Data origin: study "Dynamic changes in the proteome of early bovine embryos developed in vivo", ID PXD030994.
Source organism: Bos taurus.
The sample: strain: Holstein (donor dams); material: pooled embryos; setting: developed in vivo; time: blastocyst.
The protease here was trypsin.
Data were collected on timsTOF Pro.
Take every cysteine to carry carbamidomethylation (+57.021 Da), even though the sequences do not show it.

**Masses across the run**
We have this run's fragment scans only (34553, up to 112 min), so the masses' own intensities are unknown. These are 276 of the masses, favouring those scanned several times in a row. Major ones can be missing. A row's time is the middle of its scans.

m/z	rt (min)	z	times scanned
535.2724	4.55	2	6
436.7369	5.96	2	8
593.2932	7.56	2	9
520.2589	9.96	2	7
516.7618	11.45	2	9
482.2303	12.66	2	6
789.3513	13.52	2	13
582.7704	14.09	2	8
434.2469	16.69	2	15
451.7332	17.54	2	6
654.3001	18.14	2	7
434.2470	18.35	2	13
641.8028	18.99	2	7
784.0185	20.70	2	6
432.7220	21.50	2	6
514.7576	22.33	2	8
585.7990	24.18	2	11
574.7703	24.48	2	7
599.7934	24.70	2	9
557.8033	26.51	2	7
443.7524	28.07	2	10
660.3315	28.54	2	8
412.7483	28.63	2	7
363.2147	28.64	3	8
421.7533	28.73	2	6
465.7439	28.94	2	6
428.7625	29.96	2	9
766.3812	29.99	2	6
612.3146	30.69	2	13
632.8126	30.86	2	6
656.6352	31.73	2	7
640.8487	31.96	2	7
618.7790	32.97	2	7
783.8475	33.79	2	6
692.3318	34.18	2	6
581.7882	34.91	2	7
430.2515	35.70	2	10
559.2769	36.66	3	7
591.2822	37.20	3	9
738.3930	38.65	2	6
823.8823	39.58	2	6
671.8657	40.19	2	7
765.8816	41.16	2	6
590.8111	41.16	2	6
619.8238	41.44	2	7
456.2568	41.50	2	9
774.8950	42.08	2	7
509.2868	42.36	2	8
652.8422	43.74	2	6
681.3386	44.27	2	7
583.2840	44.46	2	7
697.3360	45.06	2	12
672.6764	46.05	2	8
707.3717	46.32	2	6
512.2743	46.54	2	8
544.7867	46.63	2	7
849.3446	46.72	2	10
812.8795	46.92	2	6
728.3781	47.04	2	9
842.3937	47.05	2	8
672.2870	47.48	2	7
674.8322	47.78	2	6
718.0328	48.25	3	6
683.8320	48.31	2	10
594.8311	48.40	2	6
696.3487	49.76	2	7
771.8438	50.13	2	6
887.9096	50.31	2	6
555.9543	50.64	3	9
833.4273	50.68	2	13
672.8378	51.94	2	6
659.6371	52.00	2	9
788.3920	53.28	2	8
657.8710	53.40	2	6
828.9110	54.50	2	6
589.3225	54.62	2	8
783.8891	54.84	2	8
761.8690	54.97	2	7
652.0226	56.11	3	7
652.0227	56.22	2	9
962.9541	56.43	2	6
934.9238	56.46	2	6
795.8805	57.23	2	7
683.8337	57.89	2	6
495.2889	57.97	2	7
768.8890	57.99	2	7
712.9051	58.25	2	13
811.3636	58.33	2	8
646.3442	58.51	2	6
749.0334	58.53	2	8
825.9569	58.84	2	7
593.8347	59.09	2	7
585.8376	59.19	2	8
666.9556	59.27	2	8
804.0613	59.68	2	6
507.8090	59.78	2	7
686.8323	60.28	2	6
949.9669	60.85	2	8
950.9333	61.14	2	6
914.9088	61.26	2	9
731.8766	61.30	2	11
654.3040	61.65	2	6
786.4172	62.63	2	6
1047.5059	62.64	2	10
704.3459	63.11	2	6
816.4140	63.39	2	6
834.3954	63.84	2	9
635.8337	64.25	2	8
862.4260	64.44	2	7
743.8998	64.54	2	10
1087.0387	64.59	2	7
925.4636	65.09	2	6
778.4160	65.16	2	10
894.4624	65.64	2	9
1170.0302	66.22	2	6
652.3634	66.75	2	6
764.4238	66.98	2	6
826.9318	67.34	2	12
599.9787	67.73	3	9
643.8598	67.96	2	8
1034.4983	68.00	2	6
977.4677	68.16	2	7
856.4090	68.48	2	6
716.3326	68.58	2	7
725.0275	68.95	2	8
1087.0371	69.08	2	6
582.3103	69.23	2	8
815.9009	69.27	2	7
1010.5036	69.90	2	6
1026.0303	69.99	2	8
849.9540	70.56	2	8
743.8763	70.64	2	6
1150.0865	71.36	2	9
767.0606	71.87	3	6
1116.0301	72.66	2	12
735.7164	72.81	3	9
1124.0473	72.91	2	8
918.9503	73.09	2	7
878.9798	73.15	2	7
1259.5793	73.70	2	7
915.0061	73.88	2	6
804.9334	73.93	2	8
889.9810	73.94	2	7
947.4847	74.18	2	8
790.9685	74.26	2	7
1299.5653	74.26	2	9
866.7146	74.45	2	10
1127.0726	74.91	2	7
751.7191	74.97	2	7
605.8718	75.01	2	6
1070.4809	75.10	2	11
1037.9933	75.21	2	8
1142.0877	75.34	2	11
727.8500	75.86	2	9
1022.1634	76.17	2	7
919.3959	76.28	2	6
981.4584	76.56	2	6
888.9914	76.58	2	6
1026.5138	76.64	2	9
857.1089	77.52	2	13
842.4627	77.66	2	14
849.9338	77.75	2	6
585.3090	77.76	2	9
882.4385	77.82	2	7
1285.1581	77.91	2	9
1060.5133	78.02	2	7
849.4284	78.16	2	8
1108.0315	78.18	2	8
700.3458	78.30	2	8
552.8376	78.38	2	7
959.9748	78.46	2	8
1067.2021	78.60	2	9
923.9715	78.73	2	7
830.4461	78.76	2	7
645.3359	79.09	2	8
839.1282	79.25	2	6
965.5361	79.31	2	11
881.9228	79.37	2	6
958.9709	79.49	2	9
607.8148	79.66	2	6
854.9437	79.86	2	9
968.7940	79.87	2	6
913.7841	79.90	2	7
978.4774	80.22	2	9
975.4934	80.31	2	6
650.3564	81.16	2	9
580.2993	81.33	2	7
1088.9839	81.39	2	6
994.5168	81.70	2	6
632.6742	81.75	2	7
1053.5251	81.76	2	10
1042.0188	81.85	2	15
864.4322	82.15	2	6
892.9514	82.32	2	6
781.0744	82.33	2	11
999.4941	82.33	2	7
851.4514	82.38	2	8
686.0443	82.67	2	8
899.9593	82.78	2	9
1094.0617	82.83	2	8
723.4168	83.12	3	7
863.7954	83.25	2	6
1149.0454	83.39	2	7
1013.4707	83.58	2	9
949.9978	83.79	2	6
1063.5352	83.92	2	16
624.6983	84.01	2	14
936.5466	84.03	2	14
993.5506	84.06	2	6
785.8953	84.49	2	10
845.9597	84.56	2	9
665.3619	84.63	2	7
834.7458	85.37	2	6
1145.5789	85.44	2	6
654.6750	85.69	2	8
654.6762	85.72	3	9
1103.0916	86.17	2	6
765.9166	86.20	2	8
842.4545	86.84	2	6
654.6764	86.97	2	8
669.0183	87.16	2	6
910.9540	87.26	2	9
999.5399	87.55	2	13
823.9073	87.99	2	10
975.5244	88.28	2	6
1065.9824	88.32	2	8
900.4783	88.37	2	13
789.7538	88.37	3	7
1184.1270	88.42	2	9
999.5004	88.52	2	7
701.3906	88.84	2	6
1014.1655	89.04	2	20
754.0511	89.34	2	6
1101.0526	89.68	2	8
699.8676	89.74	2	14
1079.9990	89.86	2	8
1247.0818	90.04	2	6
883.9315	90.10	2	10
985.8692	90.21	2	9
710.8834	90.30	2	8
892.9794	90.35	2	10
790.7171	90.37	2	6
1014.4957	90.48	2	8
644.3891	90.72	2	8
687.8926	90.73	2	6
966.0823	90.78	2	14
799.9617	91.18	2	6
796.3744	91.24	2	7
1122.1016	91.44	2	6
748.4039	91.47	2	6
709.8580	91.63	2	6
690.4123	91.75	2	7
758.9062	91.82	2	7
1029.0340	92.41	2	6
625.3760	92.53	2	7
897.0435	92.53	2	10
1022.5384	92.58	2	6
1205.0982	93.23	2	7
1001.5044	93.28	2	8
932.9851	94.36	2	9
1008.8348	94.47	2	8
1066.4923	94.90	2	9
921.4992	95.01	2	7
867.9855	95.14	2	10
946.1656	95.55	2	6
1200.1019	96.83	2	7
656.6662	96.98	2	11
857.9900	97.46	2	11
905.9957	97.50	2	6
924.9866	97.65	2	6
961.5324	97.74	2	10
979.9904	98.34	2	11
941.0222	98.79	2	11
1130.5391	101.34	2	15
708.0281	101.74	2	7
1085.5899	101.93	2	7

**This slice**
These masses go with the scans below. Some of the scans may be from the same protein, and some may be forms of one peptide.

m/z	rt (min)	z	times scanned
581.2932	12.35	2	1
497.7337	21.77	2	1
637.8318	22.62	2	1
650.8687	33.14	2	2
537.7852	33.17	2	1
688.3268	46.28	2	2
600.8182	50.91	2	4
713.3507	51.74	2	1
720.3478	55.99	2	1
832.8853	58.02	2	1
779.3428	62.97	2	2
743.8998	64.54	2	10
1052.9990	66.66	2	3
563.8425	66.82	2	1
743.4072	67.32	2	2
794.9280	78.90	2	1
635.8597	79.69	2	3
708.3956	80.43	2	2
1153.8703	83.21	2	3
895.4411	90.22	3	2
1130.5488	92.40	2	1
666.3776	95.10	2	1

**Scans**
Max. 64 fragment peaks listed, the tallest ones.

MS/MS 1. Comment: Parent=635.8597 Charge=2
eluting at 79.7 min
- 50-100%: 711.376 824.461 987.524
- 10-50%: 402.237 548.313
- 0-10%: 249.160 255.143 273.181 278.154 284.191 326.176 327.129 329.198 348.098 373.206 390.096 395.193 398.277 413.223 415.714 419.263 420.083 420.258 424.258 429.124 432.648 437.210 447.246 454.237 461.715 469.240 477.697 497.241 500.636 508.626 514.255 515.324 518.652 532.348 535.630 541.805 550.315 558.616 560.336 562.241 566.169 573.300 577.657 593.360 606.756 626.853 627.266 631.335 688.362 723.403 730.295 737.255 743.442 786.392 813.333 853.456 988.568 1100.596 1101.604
Assignments: [(255.143, "y2-NH3"), (284.191, "b3"), (327.129, "int YY"), (548.313, "y4"), (560.336, "b5"), (626.853, "p-H2O^2"), (711.376, "y5"), (723.403, "b6"), (824.461, "y6"), (987.524, "y7"), (1100.596, "y8"), (1101.604, "y8 iso1")]
Peptide: GILYLYYIPR, probability 99%
Source protein: Lymphocyte antigen 96 (LY96, C4T7Z1)

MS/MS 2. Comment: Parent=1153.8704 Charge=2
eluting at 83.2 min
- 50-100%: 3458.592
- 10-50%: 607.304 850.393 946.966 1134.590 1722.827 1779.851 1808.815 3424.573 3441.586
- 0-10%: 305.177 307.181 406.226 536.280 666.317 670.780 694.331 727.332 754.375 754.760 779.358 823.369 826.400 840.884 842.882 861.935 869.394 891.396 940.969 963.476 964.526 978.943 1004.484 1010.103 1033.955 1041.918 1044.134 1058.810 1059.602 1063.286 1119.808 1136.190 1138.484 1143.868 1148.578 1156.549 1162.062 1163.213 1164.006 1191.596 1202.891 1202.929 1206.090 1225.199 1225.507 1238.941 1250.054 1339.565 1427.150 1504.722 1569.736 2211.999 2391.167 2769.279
Assignments: none
Peptide: unassigned

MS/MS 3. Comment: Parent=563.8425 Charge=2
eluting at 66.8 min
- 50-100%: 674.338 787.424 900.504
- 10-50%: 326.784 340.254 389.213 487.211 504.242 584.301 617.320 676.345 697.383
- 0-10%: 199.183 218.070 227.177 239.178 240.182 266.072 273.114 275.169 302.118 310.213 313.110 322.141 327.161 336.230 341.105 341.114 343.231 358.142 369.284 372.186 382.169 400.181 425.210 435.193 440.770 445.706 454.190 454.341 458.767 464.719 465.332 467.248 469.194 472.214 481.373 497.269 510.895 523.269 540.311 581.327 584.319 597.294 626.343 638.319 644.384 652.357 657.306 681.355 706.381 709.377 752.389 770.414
Assignments: [(199.183, "a2"), (227.177, "b2"), (275.169, "y3"), (340.254, "b3"), (372.186, "y4-NH3"), (389.213, "y4"), (400.181, "int GLDN"), (487.211, "y5-NH3"), (504.242, "y5"), (617.320, "y6"), (657.306, "y7-NH3"), (674.338, "y7"), (770.414, "y8-NH3"), (787.424, "y8"), (900.504, "y9")]
Peptide: ILLLGLDNAGK, probability 99%
Source protein: ADP-ribosylation factor-like protein 3 (ARL3, Q2TBW6)

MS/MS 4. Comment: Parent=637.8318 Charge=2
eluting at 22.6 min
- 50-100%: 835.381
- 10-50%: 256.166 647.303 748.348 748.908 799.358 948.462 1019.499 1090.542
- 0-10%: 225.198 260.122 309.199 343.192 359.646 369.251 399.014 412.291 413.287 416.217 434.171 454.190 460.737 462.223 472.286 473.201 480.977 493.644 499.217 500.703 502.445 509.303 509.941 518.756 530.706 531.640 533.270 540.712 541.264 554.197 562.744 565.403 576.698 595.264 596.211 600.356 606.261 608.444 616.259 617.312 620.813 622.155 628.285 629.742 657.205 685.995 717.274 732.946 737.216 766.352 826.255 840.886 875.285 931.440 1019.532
Assignments: [(256.166, "b3"), (343.192, "int AALS"), (462.223, "y4"), (509.303, "b6-H2O"), (647.303, "y6"), (748.348, "y7"), (835.381, "y8"), (931.440, "y9-NH3"), (948.462, "y9"), (1019.499, "y10"), (1090.542, "y11")]
Peptide: LAAALSTGQESAR, probability 99%
Source protein: Adenylyltransferase and sulfurtransferase MOCS3 (MOCS3, A1A4L8)

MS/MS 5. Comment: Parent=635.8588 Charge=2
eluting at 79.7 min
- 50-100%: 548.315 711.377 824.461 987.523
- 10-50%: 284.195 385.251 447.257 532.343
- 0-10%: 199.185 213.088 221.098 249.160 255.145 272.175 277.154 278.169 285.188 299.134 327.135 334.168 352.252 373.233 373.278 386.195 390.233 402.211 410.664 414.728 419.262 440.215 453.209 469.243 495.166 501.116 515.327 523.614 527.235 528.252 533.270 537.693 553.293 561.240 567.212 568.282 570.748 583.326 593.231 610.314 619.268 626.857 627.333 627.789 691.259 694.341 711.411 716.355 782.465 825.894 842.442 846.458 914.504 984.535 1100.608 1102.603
Same precursor as scan 1 and at about the same time. Shared peaks include that scan's b3, y4, y5, y6, y7 and y8.
Assignments: [(249.160, "int LY-CO"), (255.145, "y2-NH3"), (277.154, "int LY"), (284.195, "b3"), (385.251, "y3"), (419.262, "a4"), (440.215, "int YLY"), (447.257, "b4"), (548.315, "y4"), (626.857, "p-H2O^2"), (711.377, "y5"), (824.461, "y6"), (987.523, "y7"), (1100.608, "y8")]
Peptide: GILYLYYIPR, probability 99%
Source protein: Lymphocyte antigen 96 (LY96, C4T7Z1)

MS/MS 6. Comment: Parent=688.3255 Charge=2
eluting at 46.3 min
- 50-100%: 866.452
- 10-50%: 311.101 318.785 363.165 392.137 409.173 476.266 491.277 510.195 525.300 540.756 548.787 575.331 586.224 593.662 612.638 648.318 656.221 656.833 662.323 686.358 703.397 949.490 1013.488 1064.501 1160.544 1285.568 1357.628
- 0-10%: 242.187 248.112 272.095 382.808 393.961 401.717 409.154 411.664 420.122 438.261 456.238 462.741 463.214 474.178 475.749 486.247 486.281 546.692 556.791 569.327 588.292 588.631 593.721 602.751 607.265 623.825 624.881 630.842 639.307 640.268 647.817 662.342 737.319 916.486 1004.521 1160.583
Assignments: [(363.165, "b3"), (476.266, "y4"), (510.195, "b4"), (575.331, "y5"), (586.224, "int FM[Oxidation]YQ"), (656.221, "b5-NH3"), (686.358, "y6-NH3"), (703.397, "y6"), (737.319, "b6-CH4SO"), (866.452, "y7"), (949.490, "y8-CH4SO"), (1013.488, "y8"), (1160.583, "y9")]
Peptide: TNFM[Oxidation]YQVDTLK, probability 99%
Source protein: LRR binding FLII interacting protein 1 (LRRFIP1, A0A3Q1MHP5)

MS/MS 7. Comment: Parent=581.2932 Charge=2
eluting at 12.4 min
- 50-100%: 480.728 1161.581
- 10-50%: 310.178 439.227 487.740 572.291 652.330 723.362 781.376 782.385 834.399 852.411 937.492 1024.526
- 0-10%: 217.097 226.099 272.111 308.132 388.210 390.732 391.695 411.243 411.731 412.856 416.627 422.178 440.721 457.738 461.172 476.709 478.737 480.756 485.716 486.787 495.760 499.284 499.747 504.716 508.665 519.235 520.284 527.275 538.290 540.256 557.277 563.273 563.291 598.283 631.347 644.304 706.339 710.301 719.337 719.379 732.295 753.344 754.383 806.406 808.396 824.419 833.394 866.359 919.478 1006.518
Assignments: [(308.132, "b3-H2O"), (310.178, "y2"), (439.227, "b4"), (520.284, "b5-H2O"), (538.290, "b5"), (572.291, "p-H2O^2"), (652.330, "b6"), (706.339, "y6-NH3"), (723.362, "y6"), (781.376, "b7"), (782.385, "b7 iso1"), (824.419, "a8"), (834.399, "b8-H2O"), (852.411, "b8"), (919.478, "y8-H2O"), (937.492, "y8"), (1006.518, "y9-H2O"), (1024.526, "y9"), (1161.581, "p")]
Peptide: HSTLVNEAYK, probability 99%
Source protein: Iron-sulfur cluster co-chaperone protein HscB (HSCB, A6QLM8)

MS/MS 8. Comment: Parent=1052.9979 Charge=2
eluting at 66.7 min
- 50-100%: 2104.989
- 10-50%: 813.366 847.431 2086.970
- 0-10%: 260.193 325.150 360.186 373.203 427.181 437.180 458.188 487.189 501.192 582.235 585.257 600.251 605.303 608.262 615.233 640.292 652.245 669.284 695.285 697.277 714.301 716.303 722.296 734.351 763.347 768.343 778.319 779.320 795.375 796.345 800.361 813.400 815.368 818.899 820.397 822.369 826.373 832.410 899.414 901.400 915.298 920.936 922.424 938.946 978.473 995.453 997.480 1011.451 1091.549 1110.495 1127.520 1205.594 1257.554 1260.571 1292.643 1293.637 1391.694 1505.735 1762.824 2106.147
Assignments: [(260.193, "y2"), (325.150, "b3-H2O"), (582.235, "b5-H2O"), (600.251, "b5"), (605.303, "y5"), (697.277, "b6-NH3"), (714.301, "b6"), (734.351, "y6"), (796.345, "b7-NH3"), (813.366, "b7"), (847.431, "y7"), (938.946, "y16^2"), (978.473, "y8"), (1091.549, "y9"), (1110.495, "b10-NH3"), (1127.520, "b10"), (1205.594, "y10"), (1292.643, "y11"), (1293.637, "y11 iso1"), (1391.694, "y12"), (1505.735, "y13"), (1762.824, "y15"), (2104.989, "p")]
Peptide: VENQENVSNLMIEDTELK, probability 99%
Source protein: Adenylyl cyclase-associated protein 1 (CAP1, Q3SYV4)

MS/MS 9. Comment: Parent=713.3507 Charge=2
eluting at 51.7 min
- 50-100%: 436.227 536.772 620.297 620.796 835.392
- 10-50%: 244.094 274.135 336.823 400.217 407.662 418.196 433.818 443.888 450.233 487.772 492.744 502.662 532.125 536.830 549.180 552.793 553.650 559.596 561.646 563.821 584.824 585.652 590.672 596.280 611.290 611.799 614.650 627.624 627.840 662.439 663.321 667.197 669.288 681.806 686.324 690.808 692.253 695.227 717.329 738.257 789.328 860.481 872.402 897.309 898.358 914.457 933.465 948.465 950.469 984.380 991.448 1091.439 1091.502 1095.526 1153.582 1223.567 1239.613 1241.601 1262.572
Assignments: [(274.135, "b3"), (418.196, "y7^2"), (436.227, "y4"), (611.290, "y11-H2O^2"), (620.297, "y11^2"), (620.796, "y11^2 iso1"), (835.392, "y7"), (948.465, "y8"), (1091.502, "b10"), (1095.526, "y9")]
Peptide: SVSGFLHFDTSTK, probability 99%
Source protein: Nucleoporin 205 (NUP205, A0A3Q1N4S4)

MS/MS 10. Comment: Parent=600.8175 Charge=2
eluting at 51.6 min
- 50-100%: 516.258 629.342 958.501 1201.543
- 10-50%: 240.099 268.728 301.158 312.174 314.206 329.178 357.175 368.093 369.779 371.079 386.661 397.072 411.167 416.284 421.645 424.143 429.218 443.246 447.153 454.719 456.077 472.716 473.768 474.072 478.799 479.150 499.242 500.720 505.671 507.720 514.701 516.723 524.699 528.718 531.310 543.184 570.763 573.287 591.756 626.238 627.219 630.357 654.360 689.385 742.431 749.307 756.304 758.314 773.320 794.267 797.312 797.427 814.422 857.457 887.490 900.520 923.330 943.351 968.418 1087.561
Assignments: [(312.174, "y2"), (443.246, "int TDIL"), (499.242, "y4-NH3"), (516.258, "y4"), (629.342, "y5"), (742.431, "y6"), (814.422, "b7-H2O"), (857.457, "y7"), (958.501, "y8"), (1087.561, "y9")]
Peptide: LETDILFGHR, probability 99%
Source protein: Chronophin (PDXP, Q3ZBF9)

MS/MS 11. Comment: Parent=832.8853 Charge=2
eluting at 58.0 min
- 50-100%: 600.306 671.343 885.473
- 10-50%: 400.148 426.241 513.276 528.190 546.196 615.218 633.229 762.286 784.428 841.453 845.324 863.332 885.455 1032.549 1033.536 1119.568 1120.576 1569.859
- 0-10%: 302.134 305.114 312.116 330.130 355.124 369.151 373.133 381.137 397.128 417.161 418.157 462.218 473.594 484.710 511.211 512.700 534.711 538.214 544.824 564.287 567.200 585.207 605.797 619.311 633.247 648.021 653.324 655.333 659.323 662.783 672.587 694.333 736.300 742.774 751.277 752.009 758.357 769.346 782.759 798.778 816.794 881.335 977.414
Assignments: [(302.134, "a3"), (312.116, "b3-H2O"), (330.130, "b3"), (417.161, "b4"), (426.241, "y4"), (513.276, "y5"), (528.190, "b5-H2O"), (546.196, "b5"), (600.306, "y6"), (615.218, "b6-H2O"), (633.229, "b6"), (653.324, "y7-H2O"), (659.323, "y13-H2O^2"), (671.343, "y7"), (762.286, "b7-H2O"), (784.428, "y8"), (863.332, "b8-H2O"), (881.335, "b8"), (885.473, "y9"), (1032.549, "y10"), (1119.568, "y11"), (1120.576, "y11 iso1")]
Peptide: [Acetyl]-AESSESFTLASSPGPR, probability 99%
Source protein: DNA replication licensing factor MCM2 (MCM2, A0AAA9RUK3)

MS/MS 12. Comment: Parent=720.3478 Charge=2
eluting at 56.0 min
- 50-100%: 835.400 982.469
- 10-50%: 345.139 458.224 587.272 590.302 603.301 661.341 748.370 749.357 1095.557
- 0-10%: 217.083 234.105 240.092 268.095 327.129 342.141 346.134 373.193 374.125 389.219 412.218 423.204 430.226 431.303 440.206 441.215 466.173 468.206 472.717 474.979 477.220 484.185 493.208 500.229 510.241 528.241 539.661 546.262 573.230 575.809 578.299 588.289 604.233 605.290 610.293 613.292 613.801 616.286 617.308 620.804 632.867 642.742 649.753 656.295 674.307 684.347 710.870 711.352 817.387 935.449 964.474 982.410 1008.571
Assignments: [(217.083, "b2"), (327.129, "b3-H2O"), (345.139, "b3"), (430.226, "a4"), (440.206, "b4-H2O"), (458.224, "b4"), (477.220, "y4"), (587.272, "b5-H2O"), (590.302, "y5"), (603.301, "y11-H2O^2"), (605.290, "b5"), (661.341, "y6"), (674.307, "b6-H2O"), (711.352, "p-H2O^2"), (748.370, "y7"), (817.387, "y8-H2O"), (835.400, "y8"), (964.474, "y9-H2O"), (982.469, "y9"), (1095.557, "y10")]
Peptide: SEQLFSSALCAAR, probability 99%
Source protein: Chronophin (PDXP, Q3ZBF9)

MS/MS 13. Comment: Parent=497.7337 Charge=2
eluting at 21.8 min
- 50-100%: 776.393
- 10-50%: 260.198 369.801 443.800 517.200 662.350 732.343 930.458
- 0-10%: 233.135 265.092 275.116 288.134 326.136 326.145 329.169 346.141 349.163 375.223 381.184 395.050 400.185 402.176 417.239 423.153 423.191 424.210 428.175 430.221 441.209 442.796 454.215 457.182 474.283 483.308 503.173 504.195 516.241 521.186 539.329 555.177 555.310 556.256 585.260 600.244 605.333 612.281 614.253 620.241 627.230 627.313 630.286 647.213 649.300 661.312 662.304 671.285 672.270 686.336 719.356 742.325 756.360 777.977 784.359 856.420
Assignments: [(260.198, "y2"), (326.145, "b5-CH4SO"), (346.141, "int MVD"), (375.223, "y3"), (457.182, "b6-CH4SO"), (503.173, "b6-H2O"), (521.186, "b6"), (556.256, "b7-CH4SO"), (605.333, "y5"), (620.241, "b7"), (662.350, "y6"), (671.285, "b8-CH4SO"), (776.393, "y8"), (784.359, "b9-CH4SO")]
Peptide: AM[Oxidation]GGGMVDLK, probability 99%
Source protein: Inositol polyphosphate 1-phosphatase (INPP1, P21327)

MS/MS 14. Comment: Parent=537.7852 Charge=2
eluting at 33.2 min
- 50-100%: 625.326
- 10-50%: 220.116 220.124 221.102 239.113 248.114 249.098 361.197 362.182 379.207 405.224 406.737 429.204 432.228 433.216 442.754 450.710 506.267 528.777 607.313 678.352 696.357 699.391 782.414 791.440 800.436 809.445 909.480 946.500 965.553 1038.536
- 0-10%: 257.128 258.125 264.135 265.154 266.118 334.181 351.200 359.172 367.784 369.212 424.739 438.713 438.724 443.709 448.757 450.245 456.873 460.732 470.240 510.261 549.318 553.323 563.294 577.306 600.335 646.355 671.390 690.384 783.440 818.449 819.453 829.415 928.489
Assignments: [(239.113, "y2-H2O"), (248.114, "b2-H2O"), (249.098, "b2-NH3"), (257.128, "y2"), (266.118, "b2"), (361.197, "b3-H2O"), (362.182, "b3-NH3"), (369.212, "int PVAT"), (379.207, "b3"), (405.224, "y8^2"), (429.204, "y4"), (432.228, "b4-H2O"), (433.216, "b4-NH3"), (450.245, "b4"), (506.267, "int PVATH"), (510.261, "y5-H2O"), (528.777, "p-H2O^2"), (607.313, "y6-H2O"), (625.326, "y6"), (646.355, "b6"), (678.352, "y7-H2O"), (696.357, "y7"), (699.391, "b7-H2O"), (791.440, "y8-H2O"), (800.436, "b8-H2O"), (809.445, "y8"), (818.449, "b8"), (928.489, "y9-H2O"), (946.500, "y9")]
Peptide: QHLAPVATHT, probability 99%
Source protein: Inositol polyphosphate 1-phosphatase (INPP1, P21327)

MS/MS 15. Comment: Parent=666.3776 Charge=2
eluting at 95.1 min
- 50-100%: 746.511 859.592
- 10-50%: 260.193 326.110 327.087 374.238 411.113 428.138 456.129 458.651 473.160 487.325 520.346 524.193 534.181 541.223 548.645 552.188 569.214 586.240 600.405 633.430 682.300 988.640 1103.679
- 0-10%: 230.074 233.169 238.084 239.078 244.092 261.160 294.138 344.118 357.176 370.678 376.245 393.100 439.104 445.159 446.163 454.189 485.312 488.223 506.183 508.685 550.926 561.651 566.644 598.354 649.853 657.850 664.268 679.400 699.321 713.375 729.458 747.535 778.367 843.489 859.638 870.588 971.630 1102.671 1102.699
Assignments: [(230.074, "b2"), (244.092, "int NE"), (260.193, "y2"), (326.110, "b3-H2O"), (327.087, "b3-NH3"), (344.118, "b3"), (357.176, "int NEL"), (374.238, "int LLF"), (456.129, "b4-NH3"), (473.160, "b4"), (487.325, "int LLLF"), (520.346, "y4"), (569.214, "b5-NH3"), (586.240, "b5"), (633.430, "y5"), (682.300, "b6-NH3"), (699.321, "b6"), (746.511, "y6"), (859.592, "y7"), (971.630, "y8-NH3"), (988.640, "y8"), (1102.699, "y9")]
Peptide: DNNELLLFILK, probability 99%
Source protein: DNA replication licensing factor MCM2 (MCM2, A0AAA9RUK3)

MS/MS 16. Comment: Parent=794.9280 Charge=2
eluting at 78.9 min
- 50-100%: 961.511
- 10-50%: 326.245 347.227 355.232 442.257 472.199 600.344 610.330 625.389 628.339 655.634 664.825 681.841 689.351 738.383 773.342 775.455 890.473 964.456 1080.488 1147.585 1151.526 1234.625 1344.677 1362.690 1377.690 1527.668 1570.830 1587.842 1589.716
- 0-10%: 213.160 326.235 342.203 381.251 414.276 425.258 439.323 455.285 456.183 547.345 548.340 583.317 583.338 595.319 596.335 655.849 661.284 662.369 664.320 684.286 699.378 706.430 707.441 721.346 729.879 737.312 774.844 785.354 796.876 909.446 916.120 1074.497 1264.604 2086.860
Assignments: [(347.227, "y3"), (355.232, "b3"), (442.257, "b4"), (547.345, "y5"), (600.344, "a5"), (610.330, "b5-H2O"), (628.339, "b5"), (662.369, "y6"), (681.841, "y12^2"), (699.378, "b6"), (729.879, "y13-NH3^2"), (738.383, "y13^2"), (775.455, "y7"), (890.473, "y8"), (961.511, "y9"), (1147.585, "y10"), (1234.625, "y11"), (1344.677, "y12-H2O"), (1362.690, "y12")]
Peptide: ILQSWADLDSLTVK, probability 99%
Source protein: Adenylyltransferase and sulfurtransferase MOCS3 (MOCS3, A1A4L8)

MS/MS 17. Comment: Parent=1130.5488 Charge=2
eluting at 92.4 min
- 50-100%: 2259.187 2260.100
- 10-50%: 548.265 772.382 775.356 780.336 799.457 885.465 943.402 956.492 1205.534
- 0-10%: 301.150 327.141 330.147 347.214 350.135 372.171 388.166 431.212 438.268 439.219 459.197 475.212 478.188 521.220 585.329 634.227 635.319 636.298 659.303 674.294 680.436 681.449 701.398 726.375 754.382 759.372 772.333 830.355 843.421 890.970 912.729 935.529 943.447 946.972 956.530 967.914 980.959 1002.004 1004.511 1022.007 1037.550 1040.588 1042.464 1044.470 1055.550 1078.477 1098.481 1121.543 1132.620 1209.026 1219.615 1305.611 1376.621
Assignments: [(372.171, "b3"), (439.219, "y3"), (475.212, "int VYPD"), (634.227, "int PDEEY"), (754.382, "b7-H2O"), (772.382, "b7"), (780.336, "y6"), (885.465, "b8"), (943.402, "y7"), (956.492, "b9"), (1037.550, "b10-H2O"), (1042.464, "y8"), (1055.550, "b10"), (1121.543, "p-H2O^2"), (1205.534, "y9"), (2260.100, "p")]
Peptide: EEIFGPVLAVYVYPDEEYK, probability 99%
Source protein: Delta-1-pyrroline-5-carboxylate dehydrogenase, mitochondrial (ALDH4A1, A7YWE4)

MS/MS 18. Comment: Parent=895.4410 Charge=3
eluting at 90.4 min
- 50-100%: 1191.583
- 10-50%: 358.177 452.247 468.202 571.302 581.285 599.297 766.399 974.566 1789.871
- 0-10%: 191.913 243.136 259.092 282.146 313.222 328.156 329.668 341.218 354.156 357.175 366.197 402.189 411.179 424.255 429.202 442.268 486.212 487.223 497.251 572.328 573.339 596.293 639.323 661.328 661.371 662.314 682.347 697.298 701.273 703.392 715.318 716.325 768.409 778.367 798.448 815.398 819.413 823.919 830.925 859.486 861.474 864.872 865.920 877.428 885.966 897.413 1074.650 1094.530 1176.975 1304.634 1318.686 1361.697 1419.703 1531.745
Assignments: none
Peptide: not identified

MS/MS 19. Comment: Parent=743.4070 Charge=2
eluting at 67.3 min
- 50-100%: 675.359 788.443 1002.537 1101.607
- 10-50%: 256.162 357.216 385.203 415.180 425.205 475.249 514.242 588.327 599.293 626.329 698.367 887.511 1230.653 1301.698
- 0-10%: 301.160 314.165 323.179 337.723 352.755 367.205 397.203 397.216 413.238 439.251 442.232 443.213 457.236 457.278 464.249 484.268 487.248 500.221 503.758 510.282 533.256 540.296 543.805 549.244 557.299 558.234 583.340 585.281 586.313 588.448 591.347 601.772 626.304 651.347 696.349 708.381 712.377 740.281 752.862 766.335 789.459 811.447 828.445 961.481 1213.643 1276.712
Assignments: [(256.162, "b3"), (314.165, "int LAE"), (385.203, "b4"), (413.238, "int LAEV"), (415.180, "int AEVD"), (457.236, "y4-H2O"), (475.249, "y4"), (484.268, "b5"), (588.327, "y5"), (599.293, "b6"), (651.347, "y12^2"), (675.359, "y6"), (698.367, "b7"), (788.443, "y7"), (811.447, "b8"), (887.511, "y8"), (1002.537, "y9"), (1101.607, "y10"), (1213.643, "y11-NH3"), (1230.653, "y11"), (1301.698, "y12")]
Peptide: ALAEVDVISLEQAK, probability 99%
Source protein: WD repeat-containing protein 46 (WDR46, Q5EA82)

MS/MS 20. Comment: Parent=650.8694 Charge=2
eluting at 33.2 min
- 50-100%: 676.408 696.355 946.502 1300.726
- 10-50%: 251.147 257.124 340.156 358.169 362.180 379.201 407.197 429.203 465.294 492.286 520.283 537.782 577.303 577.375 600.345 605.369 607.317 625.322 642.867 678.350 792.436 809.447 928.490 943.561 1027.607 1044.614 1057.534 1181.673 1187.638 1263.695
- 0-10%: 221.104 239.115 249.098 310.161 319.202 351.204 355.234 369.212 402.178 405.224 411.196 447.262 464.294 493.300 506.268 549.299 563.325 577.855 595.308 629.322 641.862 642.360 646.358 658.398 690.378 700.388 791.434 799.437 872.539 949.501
Relative to scan 14, the neutral mass is about 226.17 Da heavier. The peaks in common include that scan's y2, y4, y6, y7, y8, y8^2 and y9. Shifted by that mass: scan 14's b2 to 492.286 (b4 here), b3 to 605.369 (b5 here), b4 to 676.408 (b6 here), b6 to 872.539 (b8 here), b8 to 1044.614 (b10 here).
Assignments: [(239.115, "y2-H2O"), (251.147, "int HL"), (257.124, "y2"), (340.156, "y3-H2O"), (355.234, "b3"), (358.169, "y3"), (369.212, "int PVAT"), (405.224, "y8^2"), (411.196, "y4-H2O"), (429.203, "y4"), (464.294, "a4"), (492.286, "b4"), (506.268, "int PVATH"), (537.782, "y10^2"), (577.375, "a5"), (605.369, "b5"), (607.317, "y6-H2O"), (625.322, "y6"), (641.862, "p-H2O^2"), (642.360, "p-NH3^2"), (642.867, "p-NH3^2 iso1"), (658.398, "b6-H2O"), (676.408, "b6"), (678.350, "y7-H2O"), (696.355, "y7"), (791.434, "y8-H2O"), (809.447, "y8"), (872.539, "b8"), (928.490, "y9-H2O"), (943.561, "b9"), (946.502, "y9"), (1044.614, "b10"), (1057.534, "y10-NH3"), (1181.673, "b11"), (1187.638, "y11"), (1300.726, "p")]
Peptide: LLQHLAPVATHT, probability 99%
Source protein: Inositol polyphosphate 1-phosphatase (INPP1, P21327)

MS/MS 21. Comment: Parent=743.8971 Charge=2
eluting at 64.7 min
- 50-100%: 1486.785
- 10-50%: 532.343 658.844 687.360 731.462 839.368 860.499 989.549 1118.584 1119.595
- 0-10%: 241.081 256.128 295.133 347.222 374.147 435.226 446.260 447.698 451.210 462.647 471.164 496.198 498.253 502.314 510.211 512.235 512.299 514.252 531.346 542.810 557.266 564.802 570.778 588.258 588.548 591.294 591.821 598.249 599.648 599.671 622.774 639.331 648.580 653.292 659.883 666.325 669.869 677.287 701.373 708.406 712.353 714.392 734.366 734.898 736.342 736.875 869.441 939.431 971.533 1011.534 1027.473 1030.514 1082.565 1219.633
Assignments: [(256.128, "int GPT"), (347.222, "y3"), (498.253, "b5"), (531.346, "y5"), (658.844, "y12^2"), (687.360, "y13^2"), (731.462, "y7"), (734.898, "p-H2O^2"), (839.368, "b8-H2O"), (860.499, "y8"), (971.533, "y9-H2O"), (989.549, "y9"), (1027.473, "b10"), (1118.584, "y10"), (1119.595, "y10 iso1"), (1219.633, "y11"), (1486.785, "p")]
Peptide: LGPTEEETVALLSK, probability 99%
Source protein: Inositol polyphosphate 1-phosphatase (INPP1, P21327)

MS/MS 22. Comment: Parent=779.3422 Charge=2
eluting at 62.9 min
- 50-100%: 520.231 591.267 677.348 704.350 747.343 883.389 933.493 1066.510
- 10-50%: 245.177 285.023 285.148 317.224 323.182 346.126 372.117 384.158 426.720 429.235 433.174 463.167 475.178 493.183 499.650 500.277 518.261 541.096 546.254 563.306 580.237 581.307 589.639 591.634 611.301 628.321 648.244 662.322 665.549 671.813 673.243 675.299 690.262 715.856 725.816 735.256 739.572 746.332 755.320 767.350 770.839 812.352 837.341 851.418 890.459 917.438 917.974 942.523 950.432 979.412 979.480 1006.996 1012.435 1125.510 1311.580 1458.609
Assignments: [(433.174, "b4"), (518.261, "a5"), (546.254, "b5"), (611.301, "b6-CH4SO"), (675.299, "b6"), (746.332, "b7"), (747.343, "p-CH4SO^2"), (770.839, "p-NH3^2"), (812.352, "y6"), (883.389, "y7"), (1012.435, "y8"), (1125.510, "y9"), (1311.580, "y11"), (1458.609, "y12")]
Peptide: VM[Oxidation]EGLEAFDDLM[Oxidation]R, probability 99%
Source protein: Prostaglandin E synthase 2 (PTGES2, Q66LN0)

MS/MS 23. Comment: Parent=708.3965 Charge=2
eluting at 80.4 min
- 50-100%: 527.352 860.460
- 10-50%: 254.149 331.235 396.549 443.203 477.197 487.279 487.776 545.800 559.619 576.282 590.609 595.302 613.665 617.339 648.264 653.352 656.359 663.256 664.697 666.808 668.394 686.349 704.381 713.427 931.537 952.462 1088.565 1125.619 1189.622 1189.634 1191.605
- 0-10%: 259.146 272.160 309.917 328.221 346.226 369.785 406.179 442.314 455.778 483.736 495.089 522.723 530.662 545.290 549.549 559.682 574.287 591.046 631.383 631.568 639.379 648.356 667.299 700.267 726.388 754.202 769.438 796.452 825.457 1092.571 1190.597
Assignments: [(328.221, "b3"), (331.235, "y3"), (477.197, "int TDIM[Oxidation]"), (487.279, "y8^2"), (527.352, "y5"), (595.302, "y10^2"), (713.427, "y6"), (860.460, "y7"), (1088.565, "y9"), (1125.619, "y10-CH4SO"), (1189.634, "y10")]
Peptide: ILTDIM[Oxidation]WPVIAK, probability 99%
Source protein: Bifunctional coenzyme A synthase (COASY, E1BEL9)

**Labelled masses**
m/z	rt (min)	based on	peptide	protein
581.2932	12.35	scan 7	HSTLVNEAYK	HSCB
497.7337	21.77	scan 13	AM[Oxidation]GGGMVDLK	INPP1
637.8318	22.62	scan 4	LAAALSTGQESAR	MOCS3
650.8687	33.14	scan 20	LLQHLAPVATHT	INPP1
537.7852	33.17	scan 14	QHLAPVATHT	INPP1
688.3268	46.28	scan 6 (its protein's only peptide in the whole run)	TNFM[Oxidation]YQVDTLK	LRRFIP1 (rests on one peptide)
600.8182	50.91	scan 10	LETDILFGHR	PDXP
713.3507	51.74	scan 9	SVSGFLHFDTSTK	NUP205
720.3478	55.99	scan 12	SEQLFSSALCAAR	PDXP
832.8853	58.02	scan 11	[Acetyl]-AESSESFTLASSPGPR	MCM2
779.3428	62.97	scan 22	VM[Oxidation]EGLEAFDDLM[Oxidation]R	PTGES2
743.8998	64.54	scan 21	LGPTEEETVALLSK	INPP1
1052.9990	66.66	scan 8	VENQENVSNLMIEDTELK	CAP1
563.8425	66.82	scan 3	ILLLGLDNAGK	ARL3
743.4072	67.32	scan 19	ALAEVDVISLEQAK	WDR46
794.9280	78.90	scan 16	ILQSWADLDSLTVK	MOCS3
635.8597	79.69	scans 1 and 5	GILYLYYIPR	LY96
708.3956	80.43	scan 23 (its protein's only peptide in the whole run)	ILTDIM[Oxidation]WPVIAK	COASY (rests on one peptide)
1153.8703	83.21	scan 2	unlabelled	-
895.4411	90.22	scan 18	unlabelled	-
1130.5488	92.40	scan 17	EEIFGPVLAVYVYPDEEYK	ALDH4A1
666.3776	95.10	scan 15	DNNELLLFILK	MCM2

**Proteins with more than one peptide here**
- Scans 4 and 16: 2 peptides of Adenylyltransferase and sulfurtransferase MOCS3 (MOCS3, A1A4L8). These scans cover residues 28-40 and 422-435 of its 455 residues.
- Scans 10 and 12: 2 peptides of Chronophin (PDXP, Q3ZBF9). These scans cover residues 82-94 and 240-249 of its 296 residues.
- Scans 11 and 15: 2 peptides of DNA replication licensing factor MCM2 (MCM2, A0AAA9RUK3). These scans cover residues 2-17 and 860-870 of its 937 residues.
- Scans 13, 14, 20 and 21: 4 peptides of Inositol polyphosphate 1-phosphatase (INPP1, P21327). These scans cover residues 96-109, 327-336 and 389-400 of its 400 residues.